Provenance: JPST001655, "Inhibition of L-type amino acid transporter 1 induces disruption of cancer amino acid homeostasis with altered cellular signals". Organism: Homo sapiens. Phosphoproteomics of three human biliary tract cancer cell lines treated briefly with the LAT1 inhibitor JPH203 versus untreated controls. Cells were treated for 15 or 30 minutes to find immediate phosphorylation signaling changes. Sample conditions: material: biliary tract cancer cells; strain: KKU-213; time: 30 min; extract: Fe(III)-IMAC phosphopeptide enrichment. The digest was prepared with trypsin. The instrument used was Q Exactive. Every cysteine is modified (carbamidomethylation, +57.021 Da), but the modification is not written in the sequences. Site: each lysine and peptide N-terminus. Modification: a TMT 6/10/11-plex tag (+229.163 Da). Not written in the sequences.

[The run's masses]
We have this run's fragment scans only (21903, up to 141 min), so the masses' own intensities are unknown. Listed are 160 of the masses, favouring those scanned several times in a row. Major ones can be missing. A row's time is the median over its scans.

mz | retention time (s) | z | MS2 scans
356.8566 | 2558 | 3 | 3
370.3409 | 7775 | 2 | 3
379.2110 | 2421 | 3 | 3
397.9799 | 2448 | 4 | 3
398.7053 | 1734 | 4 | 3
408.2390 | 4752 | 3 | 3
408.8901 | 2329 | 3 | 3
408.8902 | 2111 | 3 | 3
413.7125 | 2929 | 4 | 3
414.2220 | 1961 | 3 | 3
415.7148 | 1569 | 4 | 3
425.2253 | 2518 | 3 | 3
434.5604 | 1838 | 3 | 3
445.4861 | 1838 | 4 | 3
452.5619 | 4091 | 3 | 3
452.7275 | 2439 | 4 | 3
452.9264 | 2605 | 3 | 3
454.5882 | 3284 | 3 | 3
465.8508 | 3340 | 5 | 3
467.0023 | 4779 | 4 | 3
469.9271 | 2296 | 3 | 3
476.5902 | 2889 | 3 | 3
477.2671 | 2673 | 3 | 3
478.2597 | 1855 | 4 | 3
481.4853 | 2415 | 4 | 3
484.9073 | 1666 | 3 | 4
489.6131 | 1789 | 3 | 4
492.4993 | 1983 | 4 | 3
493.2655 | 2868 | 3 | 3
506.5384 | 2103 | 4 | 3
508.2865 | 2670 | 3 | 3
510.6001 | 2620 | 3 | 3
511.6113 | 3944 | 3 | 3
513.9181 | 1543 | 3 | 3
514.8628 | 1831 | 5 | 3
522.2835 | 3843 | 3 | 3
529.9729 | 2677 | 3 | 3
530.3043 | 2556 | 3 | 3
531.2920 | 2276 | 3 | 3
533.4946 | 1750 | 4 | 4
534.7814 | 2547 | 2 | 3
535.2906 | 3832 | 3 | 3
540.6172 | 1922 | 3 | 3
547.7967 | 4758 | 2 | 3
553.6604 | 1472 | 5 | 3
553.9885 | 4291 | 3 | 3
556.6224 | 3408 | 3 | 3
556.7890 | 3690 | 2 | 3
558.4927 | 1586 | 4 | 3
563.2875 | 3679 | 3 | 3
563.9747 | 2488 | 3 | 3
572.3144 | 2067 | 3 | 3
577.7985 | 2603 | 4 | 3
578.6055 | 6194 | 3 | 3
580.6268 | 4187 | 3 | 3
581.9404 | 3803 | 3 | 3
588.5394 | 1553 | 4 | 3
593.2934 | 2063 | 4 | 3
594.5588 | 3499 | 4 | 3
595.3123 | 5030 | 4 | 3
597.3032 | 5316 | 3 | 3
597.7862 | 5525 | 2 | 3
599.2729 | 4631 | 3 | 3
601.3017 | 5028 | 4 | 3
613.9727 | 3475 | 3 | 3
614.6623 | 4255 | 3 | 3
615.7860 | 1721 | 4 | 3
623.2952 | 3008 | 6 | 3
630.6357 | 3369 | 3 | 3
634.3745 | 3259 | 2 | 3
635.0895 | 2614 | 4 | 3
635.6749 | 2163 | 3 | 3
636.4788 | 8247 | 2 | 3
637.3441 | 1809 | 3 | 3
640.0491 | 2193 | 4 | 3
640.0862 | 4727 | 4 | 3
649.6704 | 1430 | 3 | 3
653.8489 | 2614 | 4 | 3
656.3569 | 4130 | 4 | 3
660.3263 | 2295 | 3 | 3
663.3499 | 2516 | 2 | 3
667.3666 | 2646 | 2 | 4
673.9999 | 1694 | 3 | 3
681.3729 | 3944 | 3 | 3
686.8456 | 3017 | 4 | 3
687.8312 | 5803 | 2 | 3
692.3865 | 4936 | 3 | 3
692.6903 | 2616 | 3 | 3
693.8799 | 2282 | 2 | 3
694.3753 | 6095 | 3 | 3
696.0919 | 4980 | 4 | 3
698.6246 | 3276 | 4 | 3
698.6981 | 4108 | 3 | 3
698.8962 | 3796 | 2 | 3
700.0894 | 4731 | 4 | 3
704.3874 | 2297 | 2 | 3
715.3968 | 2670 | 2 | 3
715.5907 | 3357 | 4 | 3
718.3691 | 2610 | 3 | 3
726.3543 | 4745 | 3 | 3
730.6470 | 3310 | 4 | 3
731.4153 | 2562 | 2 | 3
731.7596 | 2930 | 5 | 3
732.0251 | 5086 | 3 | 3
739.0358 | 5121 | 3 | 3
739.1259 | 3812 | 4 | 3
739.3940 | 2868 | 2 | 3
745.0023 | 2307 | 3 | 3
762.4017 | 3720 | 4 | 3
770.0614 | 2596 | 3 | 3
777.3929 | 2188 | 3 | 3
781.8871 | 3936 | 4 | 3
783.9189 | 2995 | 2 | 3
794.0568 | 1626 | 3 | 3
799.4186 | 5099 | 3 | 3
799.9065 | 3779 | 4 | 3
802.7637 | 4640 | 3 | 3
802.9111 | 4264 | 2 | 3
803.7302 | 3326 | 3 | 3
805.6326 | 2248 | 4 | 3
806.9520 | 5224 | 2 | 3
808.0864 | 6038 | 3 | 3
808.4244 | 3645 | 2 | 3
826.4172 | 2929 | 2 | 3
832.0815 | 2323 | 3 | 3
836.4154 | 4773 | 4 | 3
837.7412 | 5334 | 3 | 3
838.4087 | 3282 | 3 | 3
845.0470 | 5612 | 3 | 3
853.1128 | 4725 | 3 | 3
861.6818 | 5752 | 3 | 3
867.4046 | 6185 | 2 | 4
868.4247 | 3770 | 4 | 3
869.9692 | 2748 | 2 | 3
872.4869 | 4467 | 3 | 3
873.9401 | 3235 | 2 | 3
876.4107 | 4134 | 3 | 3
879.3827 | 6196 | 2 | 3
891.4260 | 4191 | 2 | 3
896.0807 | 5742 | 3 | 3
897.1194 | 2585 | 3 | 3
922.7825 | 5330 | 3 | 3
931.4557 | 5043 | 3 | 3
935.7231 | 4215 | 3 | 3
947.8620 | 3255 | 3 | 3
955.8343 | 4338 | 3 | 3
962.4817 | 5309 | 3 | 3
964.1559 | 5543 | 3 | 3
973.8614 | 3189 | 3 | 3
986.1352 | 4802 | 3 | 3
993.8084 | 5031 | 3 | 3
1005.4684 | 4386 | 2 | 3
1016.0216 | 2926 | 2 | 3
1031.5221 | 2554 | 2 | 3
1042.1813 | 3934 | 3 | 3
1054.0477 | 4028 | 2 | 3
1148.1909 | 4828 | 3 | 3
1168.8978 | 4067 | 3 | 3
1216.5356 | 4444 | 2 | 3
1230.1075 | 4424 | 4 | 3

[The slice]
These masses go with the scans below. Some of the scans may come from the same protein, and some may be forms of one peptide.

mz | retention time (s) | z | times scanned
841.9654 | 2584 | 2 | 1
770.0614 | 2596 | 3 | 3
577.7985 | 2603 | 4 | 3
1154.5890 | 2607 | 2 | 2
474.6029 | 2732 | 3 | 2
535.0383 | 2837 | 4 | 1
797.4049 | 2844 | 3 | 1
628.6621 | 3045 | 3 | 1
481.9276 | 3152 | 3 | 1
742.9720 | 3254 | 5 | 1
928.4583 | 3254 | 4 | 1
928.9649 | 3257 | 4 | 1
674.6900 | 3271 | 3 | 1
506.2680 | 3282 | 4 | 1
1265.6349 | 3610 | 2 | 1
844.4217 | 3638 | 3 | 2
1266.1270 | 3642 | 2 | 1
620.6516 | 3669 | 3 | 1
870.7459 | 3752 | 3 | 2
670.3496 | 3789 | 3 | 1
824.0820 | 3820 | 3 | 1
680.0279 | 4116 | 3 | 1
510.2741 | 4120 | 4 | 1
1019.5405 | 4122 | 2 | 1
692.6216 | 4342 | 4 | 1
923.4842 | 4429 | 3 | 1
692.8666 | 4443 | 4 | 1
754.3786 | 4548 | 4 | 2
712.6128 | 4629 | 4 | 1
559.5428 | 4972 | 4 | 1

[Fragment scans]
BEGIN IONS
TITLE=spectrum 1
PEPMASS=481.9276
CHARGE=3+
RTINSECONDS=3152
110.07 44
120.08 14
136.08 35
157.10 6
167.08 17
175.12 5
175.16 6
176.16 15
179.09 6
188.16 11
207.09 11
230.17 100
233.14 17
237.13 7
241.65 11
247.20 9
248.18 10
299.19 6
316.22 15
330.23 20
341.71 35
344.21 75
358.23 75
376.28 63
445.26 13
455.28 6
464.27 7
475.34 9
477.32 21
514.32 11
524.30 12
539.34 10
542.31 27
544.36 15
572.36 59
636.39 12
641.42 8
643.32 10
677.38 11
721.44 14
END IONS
Explained peaks: 376.28: y(1) +K, 475.34: y(2) +V, 358.23: b(1) +Q, 455.28: b(2) +P, 542.31: b(3) +S, 544.36: y(3)-H3PO4, 641.42: y(4)-H3PO4, 524.30: b(3)-H2O, 330.23: a(1), 514.32: a(3), 136.08: immonium Y, 230.17: intact tag
Peptide call: QPSYPS[Phospho]VK (prob. 0.55) / QPSY[Phospho]PSVK (prob. 0.40)
Same sequence; the site is what is uncertain.
Source protein: MKI67 FHA domain-interacting nucleolar phosphoprotein (NIFK, Q9BYG3)

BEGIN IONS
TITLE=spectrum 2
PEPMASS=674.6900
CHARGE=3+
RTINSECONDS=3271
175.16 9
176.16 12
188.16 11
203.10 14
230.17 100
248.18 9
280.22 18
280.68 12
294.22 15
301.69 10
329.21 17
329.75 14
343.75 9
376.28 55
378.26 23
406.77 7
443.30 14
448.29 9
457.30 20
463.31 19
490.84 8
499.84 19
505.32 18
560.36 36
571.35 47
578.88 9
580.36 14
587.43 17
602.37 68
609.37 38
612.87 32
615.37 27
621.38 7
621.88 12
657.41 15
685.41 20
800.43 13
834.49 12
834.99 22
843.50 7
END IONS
Explained peaks: 376.28: y(1) +K, 505.32: y(2) +E, 602.37: y(3) +P, 301.69: y(3)++, 587.43: b(1) +K, 294.22: b(1)++, 343.75: b(2)++ +V, 685.41: y(4)-H3PO4, 800.43: y(5)-H3PO4, 378.26: b(3)-H3PO4++, 406.77: b(4)-H3PO4++, 457.30: b(5)-H3PO4++, 571.35: b(7)-H3PO4++, 230.17: intact tag
Peptide call: KVS[Phospho]GTLDT[Phospho]PEK (prob. 0.98)
Source protein: MKI67 FHA domain-interacting nucleolar phosphoprotein (NIFK, Q9BYG3)

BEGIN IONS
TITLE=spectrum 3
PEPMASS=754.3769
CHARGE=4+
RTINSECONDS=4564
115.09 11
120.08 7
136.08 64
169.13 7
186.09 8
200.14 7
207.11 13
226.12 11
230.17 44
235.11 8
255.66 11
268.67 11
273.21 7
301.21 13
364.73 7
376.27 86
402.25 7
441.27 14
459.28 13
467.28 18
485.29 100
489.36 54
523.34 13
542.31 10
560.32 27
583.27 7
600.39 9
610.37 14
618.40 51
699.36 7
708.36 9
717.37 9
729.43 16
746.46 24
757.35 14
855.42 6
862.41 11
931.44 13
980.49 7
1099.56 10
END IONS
Explained peaks: 376.27: y(1) +K, 489.36: y(2) +L, 618.40: y(3) +E, 746.46: y(4) +Q, 301.21: b(1) +A, 402.25: b(2) +T, 583.27: b(3) +T[Phospho], 600.39: y(3)-H2O, 729.43: y(4)-NH3, 364.73: y(4)-H2O++, 485.29: b(3)-H3PO4, 757.35: b(12)-H3PO4++, 855.42: b(14)-H3PO4++, 273.21: a(1), 186.09: internal QG, 207.11: internal YA-CO, 235.11: internal YA, 136.08: immonium Y, 230.17: intact tag
Peptide call: ATT[Phospho]PPNQGRPDS[Phospho]PVYANLQELK (prob. 0.85) / something else (prob. 0.15)
Source protein: Rho GTPase-activating protein 12 (ARHGAP12, Q8IWW6)

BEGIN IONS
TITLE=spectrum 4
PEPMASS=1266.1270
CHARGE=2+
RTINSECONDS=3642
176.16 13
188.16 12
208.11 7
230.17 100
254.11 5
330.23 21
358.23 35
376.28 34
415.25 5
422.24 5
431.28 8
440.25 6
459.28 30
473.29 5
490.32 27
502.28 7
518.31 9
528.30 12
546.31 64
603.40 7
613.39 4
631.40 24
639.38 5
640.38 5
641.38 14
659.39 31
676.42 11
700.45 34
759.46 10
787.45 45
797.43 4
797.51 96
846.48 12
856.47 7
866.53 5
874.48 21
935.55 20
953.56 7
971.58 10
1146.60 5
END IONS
Explained peaks: 376.28: y(1) +K, 490.32: y(2) +N, 603.40: y(3) +L, 700.45: y(4) +P, 797.51: y(5) +P, 358.23: b(1) +Q, 459.28: b(2) +T, 546.31: b(3) +S, 659.39: b(4) +I, 787.45: b(5) +Q, 874.48: b(6) +S, 473.29: y(2)-NH3, 866.53: y(6)-H3PO4, 953.56: y(7)-H3PO4, 528.30: b(3)-H2O, 641.38: b(4)-H2O, 856.47: b(6)-H2O, 330.23: a(1), 431.28: a(2), 518.31: a(3), 631.40: a(4), 759.46: a(5), 846.48: a(6), 422.24: internal PPLN, 230.17: intact tag
Peptide call: QTSIQSPSSYGNSS[Phospho]PPLNK with an M+1 precursor (prob. 0.70) / QTSIQSPS[Phospho]SYGN[Deamidated]SSPPLNK (prob. 0.10) / QTSIQSPS[Phospho]SYGNSSPPLNK with an M+1 precursor (prob. 0.05) / QTSIQSPSSY[Phospho]GNSSPPLNK with an M+1 precursor (prob. 0.05)
Source protein: Tumor protein 63 (TP63, Q9H3D4)

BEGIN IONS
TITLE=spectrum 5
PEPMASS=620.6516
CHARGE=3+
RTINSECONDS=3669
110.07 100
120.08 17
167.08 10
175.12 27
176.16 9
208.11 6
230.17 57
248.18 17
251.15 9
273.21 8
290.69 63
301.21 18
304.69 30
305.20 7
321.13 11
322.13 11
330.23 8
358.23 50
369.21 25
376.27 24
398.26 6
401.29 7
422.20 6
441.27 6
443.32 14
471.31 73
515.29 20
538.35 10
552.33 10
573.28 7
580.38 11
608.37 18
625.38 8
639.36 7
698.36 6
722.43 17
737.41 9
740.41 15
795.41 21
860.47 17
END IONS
Explained peaks: 175.12: y(1) +R, 401.29: y(3) +LL, 538.35: y(4) +H, 625.38: y(5) +S, 722.43: y(6) +P, 358.23: b(1) +Q, 471.31: b(2) +L, 608.37: b(3) +H, 304.69: b(3)++, 737.41: b(4) +E, 369.21: b(4)++, 330.23: a(1), 443.32: a(2), 580.38: a(3), 251.15: internal LH, 110.07: immonium H, 120.08: immonium F, 230.17: intact tag
Peptide call: QLHEFSS[Phospho]PSHLLR (prob. 0.70) / QLHEFS[Phospho]SPSHLLR (prob. 0.25)
Same sequence; the site is what is uncertain.
Source protein: Tumor protein 63 (TP63, Q9H3D4)

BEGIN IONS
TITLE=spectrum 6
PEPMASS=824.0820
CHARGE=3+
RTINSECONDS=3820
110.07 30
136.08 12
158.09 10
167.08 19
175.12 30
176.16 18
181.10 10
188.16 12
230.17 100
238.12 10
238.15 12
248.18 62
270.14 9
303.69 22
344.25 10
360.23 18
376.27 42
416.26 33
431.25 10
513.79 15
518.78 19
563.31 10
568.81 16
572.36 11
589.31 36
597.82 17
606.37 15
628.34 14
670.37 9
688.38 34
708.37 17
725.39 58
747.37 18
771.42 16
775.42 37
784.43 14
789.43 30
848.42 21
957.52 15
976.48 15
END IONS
Explained peaks: 175.12: y(1) +R, 747.37: y(8), 848.42: y(9) +T, 976.48: y(10) +Q, 708.37: y(15)++, 431.25: b(2) +NS, 589.31: b(4) +AS, 688.38: b(5) +V, 789.43: b(6) +T, 158.09: y(1)-NH3, 670.37: b(5)-H2O, 771.42: b(6)-H2O, 957.52: b(8)-H3PO4, 230.17: intact tag
Peptide call: NSASVTVS[Phospho]PASAIQTSAGATANR (prob. 0.85) / something else (prob. 0.15)
Source protein: BTB/POZ domain-containing protein KCTD18 (KCTD18, Q6PI47)

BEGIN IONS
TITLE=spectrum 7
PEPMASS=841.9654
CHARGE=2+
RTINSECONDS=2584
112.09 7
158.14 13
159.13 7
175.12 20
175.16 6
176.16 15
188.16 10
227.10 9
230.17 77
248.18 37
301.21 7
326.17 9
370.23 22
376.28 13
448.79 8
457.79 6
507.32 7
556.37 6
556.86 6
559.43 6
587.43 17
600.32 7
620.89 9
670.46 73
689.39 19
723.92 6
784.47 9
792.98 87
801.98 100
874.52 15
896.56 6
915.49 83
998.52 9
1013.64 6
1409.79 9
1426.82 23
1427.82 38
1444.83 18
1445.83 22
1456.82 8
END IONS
Explained peaks: 175.12: y(1) +R, 689.39: y(6), 915.49: y(8) +PE, 587.43: b(1) +K, 998.52: y(9)-H3PO4, 670.46: b(2)-H3PO4, 896.56: b(4)-H3PO4, 559.43: a(1), 792.98: p-H3PO4++, 326.17: internal PEV, 112.09: immonium R-NH3, 230.17: intact tag
Peptide call: KT[Phospho]PEVVQSTR (prob. 0.80) / KT[Phospho]M[Oxidation]TYQK (prob. 0.15)
The fragments do not clearly separate these candidates.

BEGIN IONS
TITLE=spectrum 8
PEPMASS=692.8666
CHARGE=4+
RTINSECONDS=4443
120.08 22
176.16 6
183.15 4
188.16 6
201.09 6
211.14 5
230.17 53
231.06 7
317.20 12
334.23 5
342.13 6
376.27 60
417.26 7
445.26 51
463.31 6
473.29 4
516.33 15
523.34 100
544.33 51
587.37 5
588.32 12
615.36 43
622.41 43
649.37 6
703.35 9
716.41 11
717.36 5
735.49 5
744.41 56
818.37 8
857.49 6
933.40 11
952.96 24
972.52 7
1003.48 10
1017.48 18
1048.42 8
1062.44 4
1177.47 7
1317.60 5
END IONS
Explained peaks: 376.27: y(1) +K, 523.34: y(2) +F, 622.41: y(3) +V, 735.49: y(4) +I, 317.20: b(1) +S, 445.26: b(2) +Q, 544.33: b(3) +V, 615.36: b(4) +A, 744.41: b(5) +E, 857.49: b(6) +L, 972.52: b(7) +N[Deamidated], 1317.60: b(10) +DDD, 952.96: b(13)++ +KDD, 1017.48: b(14)++ +E, 417.26: a(2), 516.33: a(3), 587.37: a(4), 716.41: a(5), 201.09: internal AE, 231.06: internal N[Deamidated]D, 473.29: internal DK, 588.32: internal DDK, 703.35: internal DDDK, 717.36: internal KDDE, 120.08: immonium F, 230.17: intact tag
Peptide call: SQVAELN[Deamidated]DDDKDDEIVFK (prob. 0.98)
Source protein: MKI67 FHA domain-interacting nucleolar phosphoprotein (NIFK, Q9BYG3)

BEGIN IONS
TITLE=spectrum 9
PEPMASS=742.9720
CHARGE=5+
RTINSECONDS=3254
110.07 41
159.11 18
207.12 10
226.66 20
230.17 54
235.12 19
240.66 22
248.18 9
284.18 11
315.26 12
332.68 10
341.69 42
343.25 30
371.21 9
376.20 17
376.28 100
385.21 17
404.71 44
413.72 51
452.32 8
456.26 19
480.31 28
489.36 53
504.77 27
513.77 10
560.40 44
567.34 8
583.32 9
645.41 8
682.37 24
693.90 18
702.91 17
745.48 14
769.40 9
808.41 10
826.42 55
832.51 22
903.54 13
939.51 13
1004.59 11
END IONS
Explained peaks: 376.28: y(1) +K, 489.36: y(2) +L, 560.40: y(3) +A, 745.48: y(5) +GQ, 832.51: y(6) +S, 903.54: y(7) +A, 1004.59: y(8) +T, 343.25: b(1) +L, 480.31: b(2) +H, 240.66: b(2)++, 567.34: b(3) +S, 284.18: b(3)++, 682.37: b(4) +D, 341.69: b(4)++, 769.40: b(5) +S, 385.21: b(5)++, 826.42: b(6) +G, 413.72: b(6)++, 939.51: b(7) +I, 332.68: b(4)-H2O++, 376.20: b(5)-H2O++, 808.41: b(6)-H2O, 404.71: b(6)-H2O++, 504.77: b(8)-H3PO4++, 315.26: a(1), 452.32: a(2), 207.12: internal PH-CO, 235.12: internal PH, 110.07: immonium H, 230.17: intact tag
Peptide call: LHSDSGIS[Phospho]VDSQSLHDQQPHTQTASGQALK (prob. 0.50) / LHSDSGISVDS[Phospho]QSLHDQQPHTQTASGQALK (prob. 0.20) / LHSDSGISVDSQS[Phospho]LHDQQPHTQTASGQALK (prob. 0.15) / LHSDSGISVDSQSLHDQQPHT[Phospho]QTASGQALK (prob. 0.10)
Same sequence; the site is what is uncertain.
Source protein: Tumor necrosis factor receptor superfamily member 16 (NGFR, P08138)

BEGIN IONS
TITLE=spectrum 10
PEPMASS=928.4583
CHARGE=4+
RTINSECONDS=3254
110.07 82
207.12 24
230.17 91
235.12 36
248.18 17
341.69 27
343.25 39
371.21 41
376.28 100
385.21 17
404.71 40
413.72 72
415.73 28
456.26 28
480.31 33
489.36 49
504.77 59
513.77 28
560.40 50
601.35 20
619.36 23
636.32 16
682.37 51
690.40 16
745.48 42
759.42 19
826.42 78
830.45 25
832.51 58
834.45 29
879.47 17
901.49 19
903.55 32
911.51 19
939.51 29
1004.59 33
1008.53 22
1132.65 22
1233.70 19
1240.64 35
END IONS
Explained peaks: 376.28: y(1) +K, 489.36: y(2) +L, 560.40: y(3) +A, 745.48: y(5) +GQ, 832.51: y(6) +S, 903.55: y(7) +A, 1004.59: y(8) +T, 1132.65: y(9) +Q, 1233.70: y(10) +T, 343.25: b(1) +L, 480.31: b(2) +H, 682.37: b(4) +SD, 341.69: b(4)++, 385.21: b(5)++ +S, 826.42: b(6) +G, 413.72: b(6)++, 939.51: b(7) +I, 513.77: b(8)++ +S, 1240.64: b(10) +VD, 404.71: b(6)-H2O++, 1008.53: b(8)-H2O, 504.77: b(8)-H2O++, 911.51: a(7), 207.12: internal PH-CO, 235.12: internal PH, 110.07: immonium H, 230.17: intact tag
Peptide call: LHSDSGISVDSQS[Phospho]LHDQQPHTQTASGQALK (prob. 0.60) / LHSDSGISVDS[Phospho]QSLHDQQPHTQTASGQALK (prob. 0.35)
Same sequence; the site is what is uncertain.
Source protein: Tumor necrosis factor receptor superfamily member 16 (NGFR, P08138)

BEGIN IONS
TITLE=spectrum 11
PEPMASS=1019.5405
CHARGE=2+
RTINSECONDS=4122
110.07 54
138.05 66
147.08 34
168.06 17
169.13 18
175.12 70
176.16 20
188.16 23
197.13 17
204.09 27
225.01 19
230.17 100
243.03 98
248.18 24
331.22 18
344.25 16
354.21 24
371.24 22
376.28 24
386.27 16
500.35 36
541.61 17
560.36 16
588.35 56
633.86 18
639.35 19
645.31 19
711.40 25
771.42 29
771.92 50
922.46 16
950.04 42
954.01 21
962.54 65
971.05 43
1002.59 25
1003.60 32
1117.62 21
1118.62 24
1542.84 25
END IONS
Explained peaks: 175.12: y(1) +R, 371.24: y(3) +PV, 1002.59: y(8), 1117.62: y(9) +D, 386.27: b(1) +R, 354.21: y(3)-NH3, 230.17: intact tag, 1118.62: y(9) 13C
Peptide call: RRS[Phospho]PDDELLYLPVR (prob. 0.90)
Source protein: Tumor protein 63 (TP63, Q9H3D4)

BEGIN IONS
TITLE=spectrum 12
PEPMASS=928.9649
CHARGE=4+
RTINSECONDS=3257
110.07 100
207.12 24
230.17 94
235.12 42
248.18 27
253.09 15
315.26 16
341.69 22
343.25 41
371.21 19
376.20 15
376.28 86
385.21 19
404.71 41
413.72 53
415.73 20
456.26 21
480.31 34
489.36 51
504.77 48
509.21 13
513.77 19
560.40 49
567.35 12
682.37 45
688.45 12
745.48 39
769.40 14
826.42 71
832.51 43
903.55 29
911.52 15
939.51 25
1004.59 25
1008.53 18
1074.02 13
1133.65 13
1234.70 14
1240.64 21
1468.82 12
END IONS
Explained peaks: 376.28: y(1) +K, 489.36: y(2) +L, 560.40: y(3) +A, 688.45: y(4) +Q, 745.48: y(5) +G, 832.51: y(6) +S, 903.55: y(7) +A, 1004.59: y(8) +T, 343.25: b(1) +L, 480.31: b(2) +H, 567.35: b(3) +S, 682.37: b(4) +D, 341.69: b(4)++, 769.40: b(5) +S, 385.21: b(5)++, 826.42: b(6) +G, 413.72: b(6)++, 939.51: b(7) +I, 513.77: b(8)++ +S, 1240.64: b(10) +VD, 376.20: b(5)-H2O++, 404.71: b(6)-H2O++, 1008.53: b(8)-H2O, 504.77: b(8)-H2O++, 315.26: a(1), 911.52: a(7), 207.12: internal PH-CO, 235.12: internal PH, 253.09: internal HD, 509.21: internal HDQQ, 110.07: immonium H, 230.17: intact tag
Peptide call: LHSDSGISVDS[Phospho]QSLHDQQPHTQTASGQALK with an M+2 precursor (prob. 0.30) / LHSDSGISVDSQS[Phospho]LHDQQPHTQTASGQALK with an M+2 precursor (prob. 0.30) / LHSDSGISVDS[Phospho]QSLHDQQPHTQ[Deamidated]TASGQALK with an M+1 precursor (prob. 0.20) / LHSDSGISVDSQSLHDQQPHT[Phospho]QTASGQALK with an M+2 precursor (prob. 0.15)
Source protein: Tumor necrosis factor receptor superfamily member 16 (NGFR, P08138)

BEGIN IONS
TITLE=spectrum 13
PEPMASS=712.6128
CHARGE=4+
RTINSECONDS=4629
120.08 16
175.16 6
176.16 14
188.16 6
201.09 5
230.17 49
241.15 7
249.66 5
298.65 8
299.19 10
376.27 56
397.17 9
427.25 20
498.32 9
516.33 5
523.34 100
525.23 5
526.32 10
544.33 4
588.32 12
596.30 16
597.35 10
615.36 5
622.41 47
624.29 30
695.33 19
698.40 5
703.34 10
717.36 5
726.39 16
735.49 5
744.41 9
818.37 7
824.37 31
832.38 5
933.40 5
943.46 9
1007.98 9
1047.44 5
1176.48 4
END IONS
Compared with scan 8, the neutral mass is about 78.98 Da heavier. The peaks in common include that scan's y(1), y(2), y(3) and y(4).
Explained peaks: 376.27: y(1) +K, 523.34: y(2) +F, 622.41: y(3) +V, 735.49: y(4) +I, 397.17: b(1) +S[Phospho], 525.23: b(2) +Q, 624.29: b(3) +V, 695.33: b(4) +A, 824.37: b(5) +E, 427.25: b(2)-H3PO4, 526.32: b(3)-H3PO4, 597.35: b(4)-H3PO4, 726.39: b(5)-H3PO4, 943.46: b(13)-H3PO4++, 1007.98: b(14)-H3PO4++, 596.30: a(3), 201.09: internal AE, 588.32: internal DDK, 703.34: internal DDDK, 717.36: internal KDDE, 120.08: immonium F, 230.17: intact tag
Peptide call: S[Phospho]QVAELNDDDKDDEIVFK (prob. 0.99)
Source protein: MKI67 FHA domain-interacting nucleolar phosphoprotein (NIFK, Q9BYG3)

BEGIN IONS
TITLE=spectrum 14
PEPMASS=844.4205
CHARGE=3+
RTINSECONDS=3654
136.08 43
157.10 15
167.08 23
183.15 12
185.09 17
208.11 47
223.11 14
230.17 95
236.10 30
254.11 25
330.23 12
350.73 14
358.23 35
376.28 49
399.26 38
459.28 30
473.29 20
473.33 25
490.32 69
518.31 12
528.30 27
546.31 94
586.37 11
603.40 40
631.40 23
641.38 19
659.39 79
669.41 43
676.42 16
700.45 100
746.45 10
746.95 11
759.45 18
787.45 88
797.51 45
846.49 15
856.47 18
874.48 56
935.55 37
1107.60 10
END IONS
Explained peaks: 376.28: y(1) +K, 490.32: y(2) +N, 603.40: y(3) +L, 700.45: y(4) +P, 350.73: y(4)++, 797.51: y(5) +P, 399.26: y(5)++, 358.23: b(1) +Q, 459.28: b(2) +T, 546.31: b(3) +S, 659.39: b(4) +I, 787.45: b(5) +Q, 874.48: b(6) +S, 473.29: y(2)-NH3, 586.37: y(3)-NH3, 528.30: b(3)-H2O, 641.38: b(4)-H2O, 856.47: b(6)-H2O, 330.23: a(1), 518.31: a(3), 631.40: a(4), 759.45: a(5), 846.49: a(6), 157.10: internal SP-CO, 167.08: internal SP-H2O, 185.09: internal SP, 136.08: immonium Y, 230.17: intact tag
Peptide call: QTSIQSPSSYGNSS[Phospho]PPLNK with an M+1 precursor (prob. 0.50) / QTSIQSPSSYGNS[Phospho]SPPLNK with an M+1 precursor (prob. 0.10) / QTSIQSPSSY[Phospho]GN[Deamidated]SSPPLNK (prob. 0.10) / QTSIQSPSS[Phospho]YGNSSPPLNK with an M+1 precursor (prob. 0.10) / something else (prob. 0.20)
Source protein: Tumor protein 63 (TP63, Q9H3D4)

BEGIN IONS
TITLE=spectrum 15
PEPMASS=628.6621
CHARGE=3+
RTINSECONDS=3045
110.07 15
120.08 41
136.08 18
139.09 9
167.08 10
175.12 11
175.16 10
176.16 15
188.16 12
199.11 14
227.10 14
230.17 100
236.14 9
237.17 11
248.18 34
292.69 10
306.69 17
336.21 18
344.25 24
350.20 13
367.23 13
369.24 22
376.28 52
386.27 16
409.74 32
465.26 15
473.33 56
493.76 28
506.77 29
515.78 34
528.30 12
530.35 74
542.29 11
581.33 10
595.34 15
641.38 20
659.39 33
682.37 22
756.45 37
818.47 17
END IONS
Explained peaks: 376.28: y(1) +K, 473.33: y(2) +P, 237.17: y(2)++, 530.35: y(3) +G, 659.39: y(4) +E, 756.45: y(5) +P, 386.27: b(1) +R, 306.69: b(3)++ +PE, 350.20: b(4)++ +S, 641.38: y(4)-H2O, 595.34: b(3)-NH3, 682.37: b(4)-NH3, 465.26: b(6)-H3PO4++, 515.78: b(7)-H3PO4++, 199.11: internal TP, 227.10: internal PE, 120.08: immonium F, 230.17: intact tag
Peptide call: RPESFT[Phospho]TPEGPK (prob. 0.75) / RPESFTT[Phospho]PEGPK (prob. 0.20)
Same sequence; the site is what is uncertain.
Source protein: Histone RNA hairpin-binding protein (SLBP, Q14493)

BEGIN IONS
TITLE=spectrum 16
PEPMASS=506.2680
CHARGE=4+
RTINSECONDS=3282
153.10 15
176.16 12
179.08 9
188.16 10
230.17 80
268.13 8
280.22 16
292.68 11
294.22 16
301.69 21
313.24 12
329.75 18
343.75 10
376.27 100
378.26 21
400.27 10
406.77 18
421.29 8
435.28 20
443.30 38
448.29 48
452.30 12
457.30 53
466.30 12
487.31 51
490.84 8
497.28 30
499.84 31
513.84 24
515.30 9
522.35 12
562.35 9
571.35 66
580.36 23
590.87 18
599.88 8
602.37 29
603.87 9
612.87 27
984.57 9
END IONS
The same neutral mass as scan 2, at another charge and at about the same time. Shared peaks include that scan's b(1)++, b(2)++, y(1), y(3) and y(3)++.
Explained peaks: 376.27: y(1) +K, 602.37: y(3) +PE, 301.69: y(3)++, 294.22: b(1)++ +K, 343.75: b(2)++ +V, 487.31: y(2)-H2O, 292.68: y(3)-H2O++, 378.26: b(3)-H3PO4++, 406.77: b(4)-H3PO4++, 457.30: b(5)-H3PO4++, 497.28: b(5)-H2O++, 513.84: b(6)-H3PO4++, 571.35: b(7)-H3PO4++, 230.17: intact tag
Peptide call: KVS[Phospho]GTLDT[Phospho]PEK (prob. 0.98)
Source protein: MKI67 FHA domain-interacting nucleolar phosphoprotein (NIFK, Q9BYG3)

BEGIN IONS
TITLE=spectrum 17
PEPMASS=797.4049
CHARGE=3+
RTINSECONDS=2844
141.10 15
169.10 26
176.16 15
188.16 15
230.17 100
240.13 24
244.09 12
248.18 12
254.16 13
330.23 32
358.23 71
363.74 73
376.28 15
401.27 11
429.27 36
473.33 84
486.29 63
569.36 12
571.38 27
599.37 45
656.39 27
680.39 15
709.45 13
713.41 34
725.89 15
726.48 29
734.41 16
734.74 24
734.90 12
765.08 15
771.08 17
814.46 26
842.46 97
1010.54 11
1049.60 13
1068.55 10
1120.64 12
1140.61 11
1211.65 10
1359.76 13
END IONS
Explained peaks: 376.28: y(1) +K, 473.33: y(2) +P, 726.48: y(4) +PR, 363.74: y(4)++, 358.23: b(1) +Q, 429.27: b(2) +A, 486.29: b(3) +G, 599.37: b(4) +I, 656.39: b(5) +G, 713.41: b(6) +G, 842.46: b(7) +E, 1010.54: b(9) +PA, 709.45: y(4)-NH3, 1140.61: y(9)-H3PO4, 1211.65: y(10)-H3PO4, 725.89: y(13)-H3PO4++, 330.23: a(1), 401.27: a(2), 571.38: a(4), 814.46: a(7), 141.10: internal PA-CO, 169.10: internal PA, 240.13: internal PAA, 244.09: internal GGE, 254.16: internal PR, 230.17: intact tag
Peptide call: QAGIGGEPAAAGAGCS[Phospho]PRPK (prob. 0.99)
Source protein: Male-specific lethal 1 homolog (MSL1, Q68DK7)

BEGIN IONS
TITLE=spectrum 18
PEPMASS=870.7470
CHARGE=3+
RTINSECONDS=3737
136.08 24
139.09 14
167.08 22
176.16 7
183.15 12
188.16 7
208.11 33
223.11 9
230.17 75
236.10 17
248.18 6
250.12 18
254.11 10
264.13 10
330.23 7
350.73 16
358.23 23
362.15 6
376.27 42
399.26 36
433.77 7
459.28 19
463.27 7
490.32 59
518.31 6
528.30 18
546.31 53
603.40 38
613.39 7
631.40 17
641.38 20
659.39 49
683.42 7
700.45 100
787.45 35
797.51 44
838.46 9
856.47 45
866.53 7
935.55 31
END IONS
Explained peaks: 376.27: y(1) +K, 490.32: y(2) +N, 603.40: y(3) +L, 700.45: y(4) +P, 350.73: y(4)++, 797.51: y(5) +P, 399.26: y(5)++, 358.23: b(1) +Q, 459.28: b(2) +T, 546.31: b(3) +S, 659.39: b(4) +I, 787.45: b(5) +Q, 683.42: y(4)-NH3, 866.53: y(6)-H3PO4, 433.77: y(6)-H3PO4++, 528.30: b(3)-H2O, 641.38: b(4)-H2O, 856.47: b(6)-H3PO4, 330.23: a(1), 518.31: a(3), 631.40: a(4), 136.08: immonium Y, 230.17: intact tag
Peptide call: QTSIQS[Phospho]PSSYGNSS[Phospho]PPLNK (prob. 0.75) / QTSIQS[Phospho]PSS[Phospho]YGNSSPPLNK (prob. 0.05) / QTSIQS[Phospho]PS[Phospho]SYGNSSPPLNK (prob. 0.05) / something else (prob. 0.15)
Same sequence; the site is what is uncertain.
Source protein: Tumor protein 63 (TP63, Q9H3D4)

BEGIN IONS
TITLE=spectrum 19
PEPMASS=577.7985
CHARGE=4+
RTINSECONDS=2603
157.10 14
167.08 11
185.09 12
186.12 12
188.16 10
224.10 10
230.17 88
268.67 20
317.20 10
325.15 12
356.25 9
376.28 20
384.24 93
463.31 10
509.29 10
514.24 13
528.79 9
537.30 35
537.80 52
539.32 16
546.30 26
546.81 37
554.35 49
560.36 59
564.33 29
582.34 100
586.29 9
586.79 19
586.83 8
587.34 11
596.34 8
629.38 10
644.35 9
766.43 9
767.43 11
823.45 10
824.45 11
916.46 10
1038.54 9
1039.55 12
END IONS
Explained peaks: 376.28: y(1) +K, 463.31: y(2) +S, 560.36: y(3) +P, 586.29: y(9)++, 384.24: b(2) +PG, 582.34: b(4) +PT, 766.43: b(6) +PS, 823.45: b(7) +G, 1038.54: b(9) +TN, 629.38: y(4)-H3PO4, 537.30: y(9)-H3PO4++, 586.83: y(10)-H3PO4++, 564.33: b(4)-H2O, 356.25: a(2), 554.35: a(4), 157.10: internal VG, 167.08: internal PS-H2O, 185.09: internal PS, 230.17: intact tag, 587.34: y(10)-H3PO4++ 13C
Peptide call: PGPTPSGTNVGSSGRS[Phospho]PSK (prob. 0.80) / PGPTPSGTNVGS[Phospho]SGRSPSK (prob. 0.10) / PGPTPSGTNVGSS[Phospho]GRSPSK (prob. 0.05)
Same sequence; the site is what is uncertain.
Source protein: Protein transport protein Sec61 subunit beta (SEC61B, P60468)

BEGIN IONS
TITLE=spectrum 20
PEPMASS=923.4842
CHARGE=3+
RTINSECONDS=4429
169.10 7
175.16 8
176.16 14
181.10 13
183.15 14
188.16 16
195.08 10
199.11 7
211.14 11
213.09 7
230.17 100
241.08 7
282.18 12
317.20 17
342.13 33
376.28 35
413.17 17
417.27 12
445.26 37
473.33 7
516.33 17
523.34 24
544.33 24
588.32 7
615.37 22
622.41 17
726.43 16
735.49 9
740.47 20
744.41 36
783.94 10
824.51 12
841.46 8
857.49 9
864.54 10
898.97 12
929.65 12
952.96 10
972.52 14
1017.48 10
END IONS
The same neutral mass as scan 8, at another charge and at about the same time. Recurring here: that scan's b(6), b(7), b(13)++, b(14)++, y(1), y(2), y(3) and y(4).
Explained peaks: 376.28: y(1) +K, 523.34: y(2) +F, 622.41: y(3) +V, 735.49: y(4) +I, 864.54: y(5) +E, 726.43: y(8)++ +KDD, 783.94: y(9)++ +D, 841.46: y(10)++ +D, 898.97: y(11)++ +D, 317.20: b(1) +S, 445.26: b(2) +Q, 544.33: b(3) +V, 615.37: b(4) +A, 744.41: b(5) +E, 857.49: b(6) +L, 972.52: b(7) +N[Deamidated], 952.96: b(13)++, 1017.48: b(14)++ +E, 417.27: a(2), 516.33: a(3), 588.32: internal DDK, 230.17: intact tag
Peptide call: SQVAELN[Deamidated]DDDKDDEIVFK (prob. 0.99)
Source protein: MKI67 FHA domain-interacting nucleolar phosphoprotein (NIFK, Q9BYG3)

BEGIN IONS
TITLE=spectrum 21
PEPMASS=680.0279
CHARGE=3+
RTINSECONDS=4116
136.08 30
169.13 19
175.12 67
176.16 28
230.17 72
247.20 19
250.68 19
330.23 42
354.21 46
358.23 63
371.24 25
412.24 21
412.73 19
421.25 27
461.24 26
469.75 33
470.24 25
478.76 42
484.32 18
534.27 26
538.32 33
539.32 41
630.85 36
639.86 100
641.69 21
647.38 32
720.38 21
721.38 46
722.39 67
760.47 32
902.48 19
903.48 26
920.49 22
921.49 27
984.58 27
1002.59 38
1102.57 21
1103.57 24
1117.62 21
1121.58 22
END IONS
The same neutral mass as scan 11, in a different charge state and at about the same time. Shared peaks include that scan's y(1), y(3), y(8) and y(9).
Explained peaks: 175.12: y(1) +R, 371.24: y(3) +PV, 484.32: y(4) +L, 647.38: y(5) +Y, 760.47: y(6) +L, 1002.59: y(8) +EL, 1117.62: y(9) +D, 354.21: y(3)-NH3, 984.58: y(8)-H2O, 412.24: b(5)-H3PO4++, 469.75: b(6)-H3PO4++, 534.27: b(7)-H3PO4++, 136.08: immonium Y, 230.17: intact tag
Peptide call: RRS[Phospho]PDDELLYLPVR (prob. 0.99)
Source protein: Tumor protein 63 (TP63, Q9H3D4)

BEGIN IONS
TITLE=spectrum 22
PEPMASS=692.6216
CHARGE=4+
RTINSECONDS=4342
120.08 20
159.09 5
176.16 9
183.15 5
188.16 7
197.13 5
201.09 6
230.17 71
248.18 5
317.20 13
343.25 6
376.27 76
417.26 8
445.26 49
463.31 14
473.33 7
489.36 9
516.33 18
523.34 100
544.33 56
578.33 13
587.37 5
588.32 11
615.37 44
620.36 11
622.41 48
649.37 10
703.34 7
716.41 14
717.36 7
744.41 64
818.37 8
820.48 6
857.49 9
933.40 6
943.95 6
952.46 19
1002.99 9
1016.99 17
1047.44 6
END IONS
Relative to scan 20, the neutral mass is about 0.97 Da lighter. Shared peaks include scan 20's b(2), b(3), b(4), b(5), b(6), y(1), y(2) and y(3). Moved by the same mass, divided by the ion's charge: that scan's b(13)++ to 952.46, b(14)++ to 1016.99.
Explained peaks: 376.27: y(1) +K, 523.34: y(2) +F, 622.41: y(3) +V, 317.20: b(1) +S, 445.26: b(2) +Q, 544.33: b(3) +V, 615.37: b(4) +A, 744.41: b(5) +E, 857.49: b(6) +L, 952.46: b(13)++, 1016.99: b(14)++ +E, 943.95: b(13)-NH3++, 417.26: a(2), 516.33: a(3), 587.37: a(4), 716.41: a(5), 201.09: internal AE, 588.32: internal DDK, 703.34: internal DDDK, 717.36: internal KDDE, 120.08: immonium F, 230.17: intact tag
Peptide call: SQVAELNDDDKDDEIVFK (prob. 0.99)
Source protein: MKI67 FHA domain-interacting nucleolar phosphoprotein (NIFK, Q9BYG3)

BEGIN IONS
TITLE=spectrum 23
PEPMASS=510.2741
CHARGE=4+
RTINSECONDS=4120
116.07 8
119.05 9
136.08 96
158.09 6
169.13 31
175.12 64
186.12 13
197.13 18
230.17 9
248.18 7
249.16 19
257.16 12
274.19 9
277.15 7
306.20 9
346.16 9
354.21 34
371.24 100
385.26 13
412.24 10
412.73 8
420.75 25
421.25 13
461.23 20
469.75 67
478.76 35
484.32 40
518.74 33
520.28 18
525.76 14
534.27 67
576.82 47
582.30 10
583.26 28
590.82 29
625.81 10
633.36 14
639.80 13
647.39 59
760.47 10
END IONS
Same neutral mass as scan 21, in a different charge state and at about the same time. Shared peaks include scan 21's y(1), y(3), y(4), y(5) and y(6).
Explained peaks: 175.12: y(1) +R, 274.19: y(2) +V, 371.24: y(3) +P, 186.12: y(3)++, 484.32: y(4) +L, 647.39: y(5) +Y, 760.47: y(6) +L, 461.23: b(5)++, 518.74: b(6)++ +D, 346.16: b(6)+++, 583.26: b(7)++ +E, 639.80: b(8)++ +L, 158.09: y(1)-NH3, 257.16: y(2)-NH3, 354.21: y(3)-NH3, 306.20: b(3)-H3PO4++, 412.24: b(5)-H3PO4++, 469.75: b(6)-H3PO4++, 534.27: b(7)-H3PO4++, 590.82: b(8)-H3PO4++, 169.13: internal PV-CO, 197.13: internal PV, 249.16: internal LY-CO, 277.15: internal LY, 136.08: immonium Y, 230.17: intact tag
Peptide call: RRS[Phospho]PDDELLYLPVR (prob. 0.99)
Source protein: Tumor protein 63 (TP63, Q9H3D4)

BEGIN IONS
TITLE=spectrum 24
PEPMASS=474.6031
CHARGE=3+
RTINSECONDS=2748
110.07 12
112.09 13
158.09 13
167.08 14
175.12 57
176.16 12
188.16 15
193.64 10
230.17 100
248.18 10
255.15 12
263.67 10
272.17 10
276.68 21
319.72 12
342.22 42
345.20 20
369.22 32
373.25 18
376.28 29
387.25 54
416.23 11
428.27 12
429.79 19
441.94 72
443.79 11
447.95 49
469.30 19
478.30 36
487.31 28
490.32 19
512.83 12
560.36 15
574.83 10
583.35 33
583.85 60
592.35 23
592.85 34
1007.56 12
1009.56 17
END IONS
Explained peaks: 175.12: y(1) +R, 272.17: y(2) +P, 369.22: y(3) +P, 345.20: b(1) +D, 416.23: b(2) +A, 387.25: b(3)++ +K, 443.79: b(4)++ +I, 158.09: y(1)-NH3, 255.15: y(2)-NH3, 490.32: y(7)-H3PO4++, 478.30: b(5)-H3PO4++, 441.94: p-H3PO4+++, 112.09: immonium R-NH3, 230.17: intact tag
Peptide call: DAKIS[Phospho]PPR (prob. 0.99)
Source protein: Kinesin-like protein KIF1B (KIF1B, O60333)

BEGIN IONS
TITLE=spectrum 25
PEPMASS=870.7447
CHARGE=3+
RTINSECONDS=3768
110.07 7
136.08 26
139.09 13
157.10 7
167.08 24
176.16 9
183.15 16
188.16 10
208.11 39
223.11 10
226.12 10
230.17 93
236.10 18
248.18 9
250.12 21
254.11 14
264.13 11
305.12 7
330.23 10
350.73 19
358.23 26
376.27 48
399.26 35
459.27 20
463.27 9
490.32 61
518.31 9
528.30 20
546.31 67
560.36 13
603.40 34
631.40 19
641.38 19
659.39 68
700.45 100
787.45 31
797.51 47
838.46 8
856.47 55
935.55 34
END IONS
Explained peaks: 376.27: y(1) +K, 490.32: y(2) +N, 603.40: y(3) +L, 700.45: y(4) +P, 350.73: y(4)++, 797.51: y(5) +P, 399.26: y(5)++, 358.23: b(1) +Q, 459.27: b(2) +T, 546.31: b(3) +S, 659.39: b(4) +I, 787.45: b(5) +Q, 528.30: b(3)-H2O, 641.38: b(4)-H2O, 856.47: b(6)-H3PO4, 330.23: a(1), 518.31: a(3), 631.40: a(4), 136.08: immonium Y, 230.17: intact tag
Peptide call: QTSIQS[Phospho]PSSYGNSS[Phospho]PPLNK (prob. 0.45) / QTSIQS[Phospho]PSS[Phospho]YGNSSPPLNK (prob. 0.15) / QTSIQS[Phospho]PS[Phospho]SYGNSSPPLNK (prob. 0.15) / QTSIQS[Phospho]PSSYGNS[Phospho]SPPLNK (prob. 0.10) / something else (prob. 0.15)
Same sequence; the site is what is uncertain.
Source protein: Tumor protein 63 (TP63, Q9H3D4)

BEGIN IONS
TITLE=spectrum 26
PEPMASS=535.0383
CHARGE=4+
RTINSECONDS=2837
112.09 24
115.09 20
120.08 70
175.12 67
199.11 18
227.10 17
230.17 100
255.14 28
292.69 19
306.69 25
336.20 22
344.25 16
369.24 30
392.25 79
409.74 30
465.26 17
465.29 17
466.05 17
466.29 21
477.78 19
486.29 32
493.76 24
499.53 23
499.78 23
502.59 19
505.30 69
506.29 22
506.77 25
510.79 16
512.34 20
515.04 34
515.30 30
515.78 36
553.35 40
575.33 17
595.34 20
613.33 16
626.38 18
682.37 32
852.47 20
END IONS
Explained peaks: 175.12: y(1) +R, 392.25: y(5)++, 505.30: y(7)++ +PE, 306.69: b(3)++ +RPE, 255.14: y(2)-NH3, 466.29: b(2)-NH3, 595.34: b(3)-NH3, 682.37: b(4)-NH3, 465.26: b(6)-H2O++, 515.78: b(7)-H3PO4++, 512.34: internal GPK, 112.09: immonium R-NH3, 120.08: immonium F, 230.17: intact tag
Peptide call: RPESFTT[Phospho]PEGPKPR (prob. 0.45) / RPESFT[Phospho]TPEGPKPR (prob. 0.30) / RPES[Phospho]FTTPEGPKPR (prob. 0.10)
Same sequence; the site is what is uncertain.
Source protein: Histone RNA hairpin-binding protein (SLBP, Q14493)

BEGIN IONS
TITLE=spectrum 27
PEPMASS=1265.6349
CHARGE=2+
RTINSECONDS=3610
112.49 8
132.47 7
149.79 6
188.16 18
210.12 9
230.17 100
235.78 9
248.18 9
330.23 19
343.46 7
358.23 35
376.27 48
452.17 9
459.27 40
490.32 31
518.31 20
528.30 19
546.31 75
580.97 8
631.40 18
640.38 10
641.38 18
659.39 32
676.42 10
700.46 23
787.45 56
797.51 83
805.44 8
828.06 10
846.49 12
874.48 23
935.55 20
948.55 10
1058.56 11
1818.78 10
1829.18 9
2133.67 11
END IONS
Explained peaks: 376.27: y(1) +K, 490.32: y(2) +N, 700.46: y(4) +PL, 797.51: y(5) +P, 358.23: b(1) +Q, 459.27: b(2) +T, 546.31: b(3) +S, 659.39: b(4) +I, 787.45: b(5) +Q, 874.48: b(6) +S, 1058.56: b(8) +PS, 528.30: b(3)-H2O, 641.38: b(4)-H2O, 330.23: a(1), 518.31: a(3), 631.40: a(4), 846.49: a(6), 230.17: intact tag
Peptide call: QTSIQSPSSYGNSS[Phospho]PPLNK (prob. 0.60) / QTSIQSPSSY[Phospho]GNSSPPLNK (prob. 0.15) / QTSIQSPSS[Phospho]YGNSSPPLNK (prob. 0.10) / QTSIQSPSSYGNS[Phospho]SPPLNK (prob. 0.10)
Same sequence; the site is what is uncertain.
Source protein: Tumor protein 63 (TP63, Q9H3D4)

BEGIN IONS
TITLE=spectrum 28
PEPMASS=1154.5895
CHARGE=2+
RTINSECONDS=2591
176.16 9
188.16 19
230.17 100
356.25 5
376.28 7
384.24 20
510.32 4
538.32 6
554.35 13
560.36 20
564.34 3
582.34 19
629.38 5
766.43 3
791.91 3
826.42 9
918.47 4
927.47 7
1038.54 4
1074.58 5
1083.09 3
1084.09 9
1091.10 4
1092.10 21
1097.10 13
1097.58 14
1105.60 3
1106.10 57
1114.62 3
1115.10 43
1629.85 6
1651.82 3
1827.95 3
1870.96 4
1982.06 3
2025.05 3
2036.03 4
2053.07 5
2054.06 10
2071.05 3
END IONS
Explained peaks: 376.28: y(1) +K, 560.36: y(3) +PS, 384.24: b(2) +PG, 582.34: b(4) +PT, 766.43: b(6) +PS, 1038.54: b(9) +GTN, 629.38: y(4)-H3PO4, 564.34: b(4)-H2O, 356.25: a(2), 554.35: a(4), 1105.60: p-H3PO4++, 230.17: intact tag
Peptide call: PGPTPSGTNVGSSGRS[Phospho]PSK (prob. 0.80) / something else (prob. 0.20)
Source protein: Protein transport protein Sec61 subunit beta (SEC61B, P60468), if the peptide is right

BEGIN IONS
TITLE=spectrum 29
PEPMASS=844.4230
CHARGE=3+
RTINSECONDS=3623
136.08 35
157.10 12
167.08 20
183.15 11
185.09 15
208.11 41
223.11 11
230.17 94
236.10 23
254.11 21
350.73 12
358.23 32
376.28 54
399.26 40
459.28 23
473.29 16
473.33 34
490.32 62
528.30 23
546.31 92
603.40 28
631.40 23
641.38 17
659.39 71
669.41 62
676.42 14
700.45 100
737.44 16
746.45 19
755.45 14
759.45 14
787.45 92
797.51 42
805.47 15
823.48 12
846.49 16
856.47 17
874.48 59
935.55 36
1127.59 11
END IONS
Explained peaks: 376.28: y(1) +K, 490.32: y(2) +N, 603.40: y(3) +L, 700.45: y(4) +P, 350.73: y(4)++, 797.51: y(5) +P, 399.26: y(5)++, 358.23: b(1) +Q, 459.28: b(2) +T, 546.31: b(3) +S, 659.39: b(4) +I, 787.45: b(5) +Q, 874.48: b(6) +S, 473.29: y(2)-NH3, 528.30: b(3)-H2O, 641.38: b(4)-H2O, 856.47: b(6)-H2O, 1127.59: b(9)-H2O, 631.40: a(4), 759.45: a(5), 846.49: a(6), 157.10: internal SP-CO, 167.08: internal SP-H2O, 185.09: internal SP, 136.08: immonium Y, 230.17: intact tag
Peptide call: QTSIQSPSSYGNSS[Phospho]PPLNK with an M+1 precursor (prob. 0.55) / QTSIQSPSSYGNS[Phospho]SPPLNK with an M+1 precursor (prob. 0.15) / QTSIQSPSS[Phospho]YGNSSPPLNK with an M+1 precursor (prob. 0.10) / QTSIQSPS[Phospho]SYGNSSPPLNK with an M+1 precursor (prob. 0.10)
Same sequence; the site is what is uncertain.
Source protein: Tumor protein 63 (TP63, Q9H3D4)

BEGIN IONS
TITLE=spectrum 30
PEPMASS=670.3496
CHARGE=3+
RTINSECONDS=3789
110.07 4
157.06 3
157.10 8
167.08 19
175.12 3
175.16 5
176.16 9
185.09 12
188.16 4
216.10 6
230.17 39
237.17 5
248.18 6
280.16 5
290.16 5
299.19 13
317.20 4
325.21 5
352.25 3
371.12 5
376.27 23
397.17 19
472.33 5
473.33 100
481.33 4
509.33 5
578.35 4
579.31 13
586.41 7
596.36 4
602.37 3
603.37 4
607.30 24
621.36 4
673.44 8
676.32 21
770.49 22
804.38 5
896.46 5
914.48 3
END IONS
Explained peaks: 376.27: y(1) +K, 473.33: y(2) +P, 237.17: y(2)++, 586.41: y(3) +L, 673.44: y(4) +S, 770.49: y(5) +P, 397.17: b(1) +S[Phospho], 607.30: b(3) +PL, 509.33: b(3)-H3PO4, 596.36: b(4)-H3PO4, 676.32: b(4)-H2O, 804.38: b(5)-H2O, 896.46: b(7)-H3PO4, 579.31: a(3), 157.10: internal PS-CO, 167.08: internal PS-H2O, 185.09: internal PS, 216.10: internal SQ, 230.17: intact tag
Peptide call: S[Phospho]PLSQGDSSAPSLPK (prob. 0.99)
Source protein: CREB-binding protein (CREBBP, Q92793)

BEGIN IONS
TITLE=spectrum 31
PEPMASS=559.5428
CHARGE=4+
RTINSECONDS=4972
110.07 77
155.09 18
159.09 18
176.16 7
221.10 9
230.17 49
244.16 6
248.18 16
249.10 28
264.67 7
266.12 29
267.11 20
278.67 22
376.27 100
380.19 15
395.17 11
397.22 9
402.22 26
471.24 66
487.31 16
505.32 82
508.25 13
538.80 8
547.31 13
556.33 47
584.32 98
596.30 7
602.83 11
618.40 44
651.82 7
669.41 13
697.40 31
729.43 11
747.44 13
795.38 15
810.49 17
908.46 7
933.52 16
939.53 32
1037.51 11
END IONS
Explained peaks: 376.27: y(1) +K, 505.32: y(2) +E, 618.40: y(3) +L, 747.44: y(4) +E, 933.52: y(5) +W, 402.22: b(2) +GD, 795.38: b(5) +S[Phospho]LI, 908.46: b(6) +L, 1037.51: b(7) +E, 651.82: b(9)++ +HQ, 487.31: y(2)-H2O, 244.16: y(2)-H2O++, 729.43: y(4)-H2O, 471.24: b(3)-H3PO4, 584.32: b(4)-H3PO4, 697.40: b(5)-H3PO4, 810.49: b(6)-H3PO4, 939.53: b(7)-H3PO4, 538.80: b(8)-H3PO4++, 602.83: b(9)-H3PO4++, 249.10: internal EH-H2O, 266.12: internal HQ, 267.11: internal EH, 380.19: internal LEH, 395.17: internal EHQ, 508.25: internal LEHQ, 110.07: immonium H, 159.09: immonium W, 230.17: intact tag
Peptide call: GDS[Phospho]LILEHQWELEK (prob. 0.99)
Source protein: Kinesin-like protein KIF1B (KIF1B, O60333)

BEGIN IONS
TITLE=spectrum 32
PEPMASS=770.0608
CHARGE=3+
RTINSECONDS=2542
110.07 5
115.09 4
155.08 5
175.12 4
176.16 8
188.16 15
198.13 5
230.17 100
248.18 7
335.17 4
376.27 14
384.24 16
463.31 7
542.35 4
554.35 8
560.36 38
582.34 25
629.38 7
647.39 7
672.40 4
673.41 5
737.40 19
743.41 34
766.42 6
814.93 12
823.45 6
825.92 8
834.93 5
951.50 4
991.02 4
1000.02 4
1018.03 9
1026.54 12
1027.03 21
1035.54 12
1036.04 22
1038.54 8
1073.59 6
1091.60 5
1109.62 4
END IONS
Explained peaks: 376.27: y(1) +K, 463.31: y(2) +S, 560.36: y(3) +P, 384.24: b(2) +PG, 582.34: b(4) +PT, 766.42: b(6) +PS, 823.45: b(7) +G, 1038.54: b(9) +TN, 542.35: y(3)-H2O, 629.38: y(4)-H3PO4, 1073.59: y(9)-H3PO4, 814.93: y(15)-H3PO4++, 825.92: b(16)-H3PO4++, 554.35: a(4), 737.40: p-H3PO4+++, 230.17: intact tag
Peptide call: PGPTPSGTNVGSSGRS[Phospho]PSK (prob. 0.45) / PGPTPSGTNVGSS[Phospho]GRSPSK (prob. 0.25) / PGPTPSGTNVGS[Phospho]SGRSPSK (prob. 0.20) / PGPTPSGT[Phospho]NVGSSGRSPSK (prob. 0.05)
Same sequence; the site is what is uncertain.
Source protein: Protein transport protein Sec61 subunit beta (SEC61B, P60468)

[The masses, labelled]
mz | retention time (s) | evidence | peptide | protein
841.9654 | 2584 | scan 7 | KT[Phospho]PEVVQSTR (uncertain) | -
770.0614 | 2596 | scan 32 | PGPTPSGTNVGSSGRS[Phospho]PSK (site uncertain) | SEC61B
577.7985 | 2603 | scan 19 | PGPTPSGTNVGSSGRS[Phospho]PSK (site uncertain) | SEC61B
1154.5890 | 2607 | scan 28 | PGPTPSGTNVGSSGRS[Phospho]PSK (uncertain) | SEC61B, if the peptide is right
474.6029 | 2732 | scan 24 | DAKIS[Phospho]PPR | KIF1B
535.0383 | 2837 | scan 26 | RPESFTT[Phospho]PEGPKPR (site uncertain) | SLBP
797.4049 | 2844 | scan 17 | QAGIGGEPAAAGAGCS[Phospho]PRPK | MSL1
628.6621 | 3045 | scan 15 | RPESFT[Phospho]TPEGPK (site uncertain) | SLBP
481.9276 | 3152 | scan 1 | QPSYPS[Phospho]VK (site uncertain) | NIFK
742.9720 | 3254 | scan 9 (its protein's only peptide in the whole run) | LHSDSGIS[Phospho]VDSQSLHDQQPHTQTASGQALK (site uncertain) | NGFR (rests on one peptide)
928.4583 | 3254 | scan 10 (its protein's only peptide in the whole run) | LHSDSGISVDSQS[Phospho]LHDQQPHTQTASGQALK (site uncertain) | NGFR (rests on one peptide)
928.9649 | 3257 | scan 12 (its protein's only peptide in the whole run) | LHSDSGISVDS[Phospho]QSLHDQQPHTQTASGQALK with an M+2 precursor (modification uncertain) | NGFR (rests on one peptide)
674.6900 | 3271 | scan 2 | KVS[Phospho]GTLDT[Phospho]PEK | NIFK
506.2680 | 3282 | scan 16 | KVS[Phospho]GTLDT[Phospho]PEK | NIFK
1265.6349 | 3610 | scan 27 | QTSIQSPSSYGNSS[Phospho]PPLNK (site uncertain) | TP63
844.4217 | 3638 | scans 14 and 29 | QTSIQSPSSYGNSS[Phospho]PPLNK with an M+1 precursor (site uncertain) | TP63
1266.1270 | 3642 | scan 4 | QTSIQSPSSYGNSS[Phospho]PPLNK with an M+1 precursor (modification uncertain) | TP63
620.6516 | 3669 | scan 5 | QLHEFSS[Phospho]PSHLLR (site uncertain) | TP63
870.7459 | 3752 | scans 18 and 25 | QTSIQS[Phospho]PSSYGNSS[Phospho]PPLNK (site uncertain) | TP63
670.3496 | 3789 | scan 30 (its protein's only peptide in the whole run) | S[Phospho]PLSQGDSSAPSLPK | CREBBP (rests on one peptide)
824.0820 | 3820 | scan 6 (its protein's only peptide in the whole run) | NSASVTVS[Phospho]PASAIQTSAGATANR | KCTD18 (rests on one peptide)
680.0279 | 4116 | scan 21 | RRS[Phospho]PDDELLYLPVR | TP63
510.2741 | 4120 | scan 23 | RRS[Phospho]PDDELLYLPVR | TP63
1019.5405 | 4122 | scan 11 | RRS[Phospho]PDDELLYLPVR | TP63
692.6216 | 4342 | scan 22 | SQVAELNDDDKDDEIVFK | NIFK
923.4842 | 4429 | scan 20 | SQVAELN[Deamidated]DDDKDDEIVFK | NIFK
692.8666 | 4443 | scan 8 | SQVAELN[Deamidated]DDDKDDEIVFK | NIFK
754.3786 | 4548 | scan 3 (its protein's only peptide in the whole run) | ATT[Phospho]PPNQGRPDS[Phospho]PVYANLQELK | ARHGAP12 (rests on one peptide)
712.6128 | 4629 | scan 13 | S[Phospho]QVAELNDDDKDDEIVFK | NIFK
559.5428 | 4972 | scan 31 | GDS[Phospho]LILEHQWELEK | KIF1B

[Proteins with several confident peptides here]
- Scans 1, 2, 8, 13, 16, 20 and 22: 3 peptides of MKI67 FHA domain-interacting nucleolar phosphoprotein (NIFK, Q9BYG3). These scans cover residues 140-147, 216-226 and 247-264 of its 293 residues.
- Scans 4, 5, 11, 14, 18, 21, 23, 25, 27 and 29: 3 peptides of Tumor protein 63 (TP63, Q9H3D4). These scans cover residues 393-406, 450-468 and 606-618 of its 680 residues.
- Scans 15 and 26: 2 peptides of Histone RNA hairpin-binding protein (SLBP, Q14493). These scans cover residues 56-69 of its 270 residues.
- Scans 24 and 31: 2 peptides of Kinesin-like protein KIF1B (KIF1B, O60333). These scans cover residues 1412-1419 and 1485-1498 of its 1816 residues.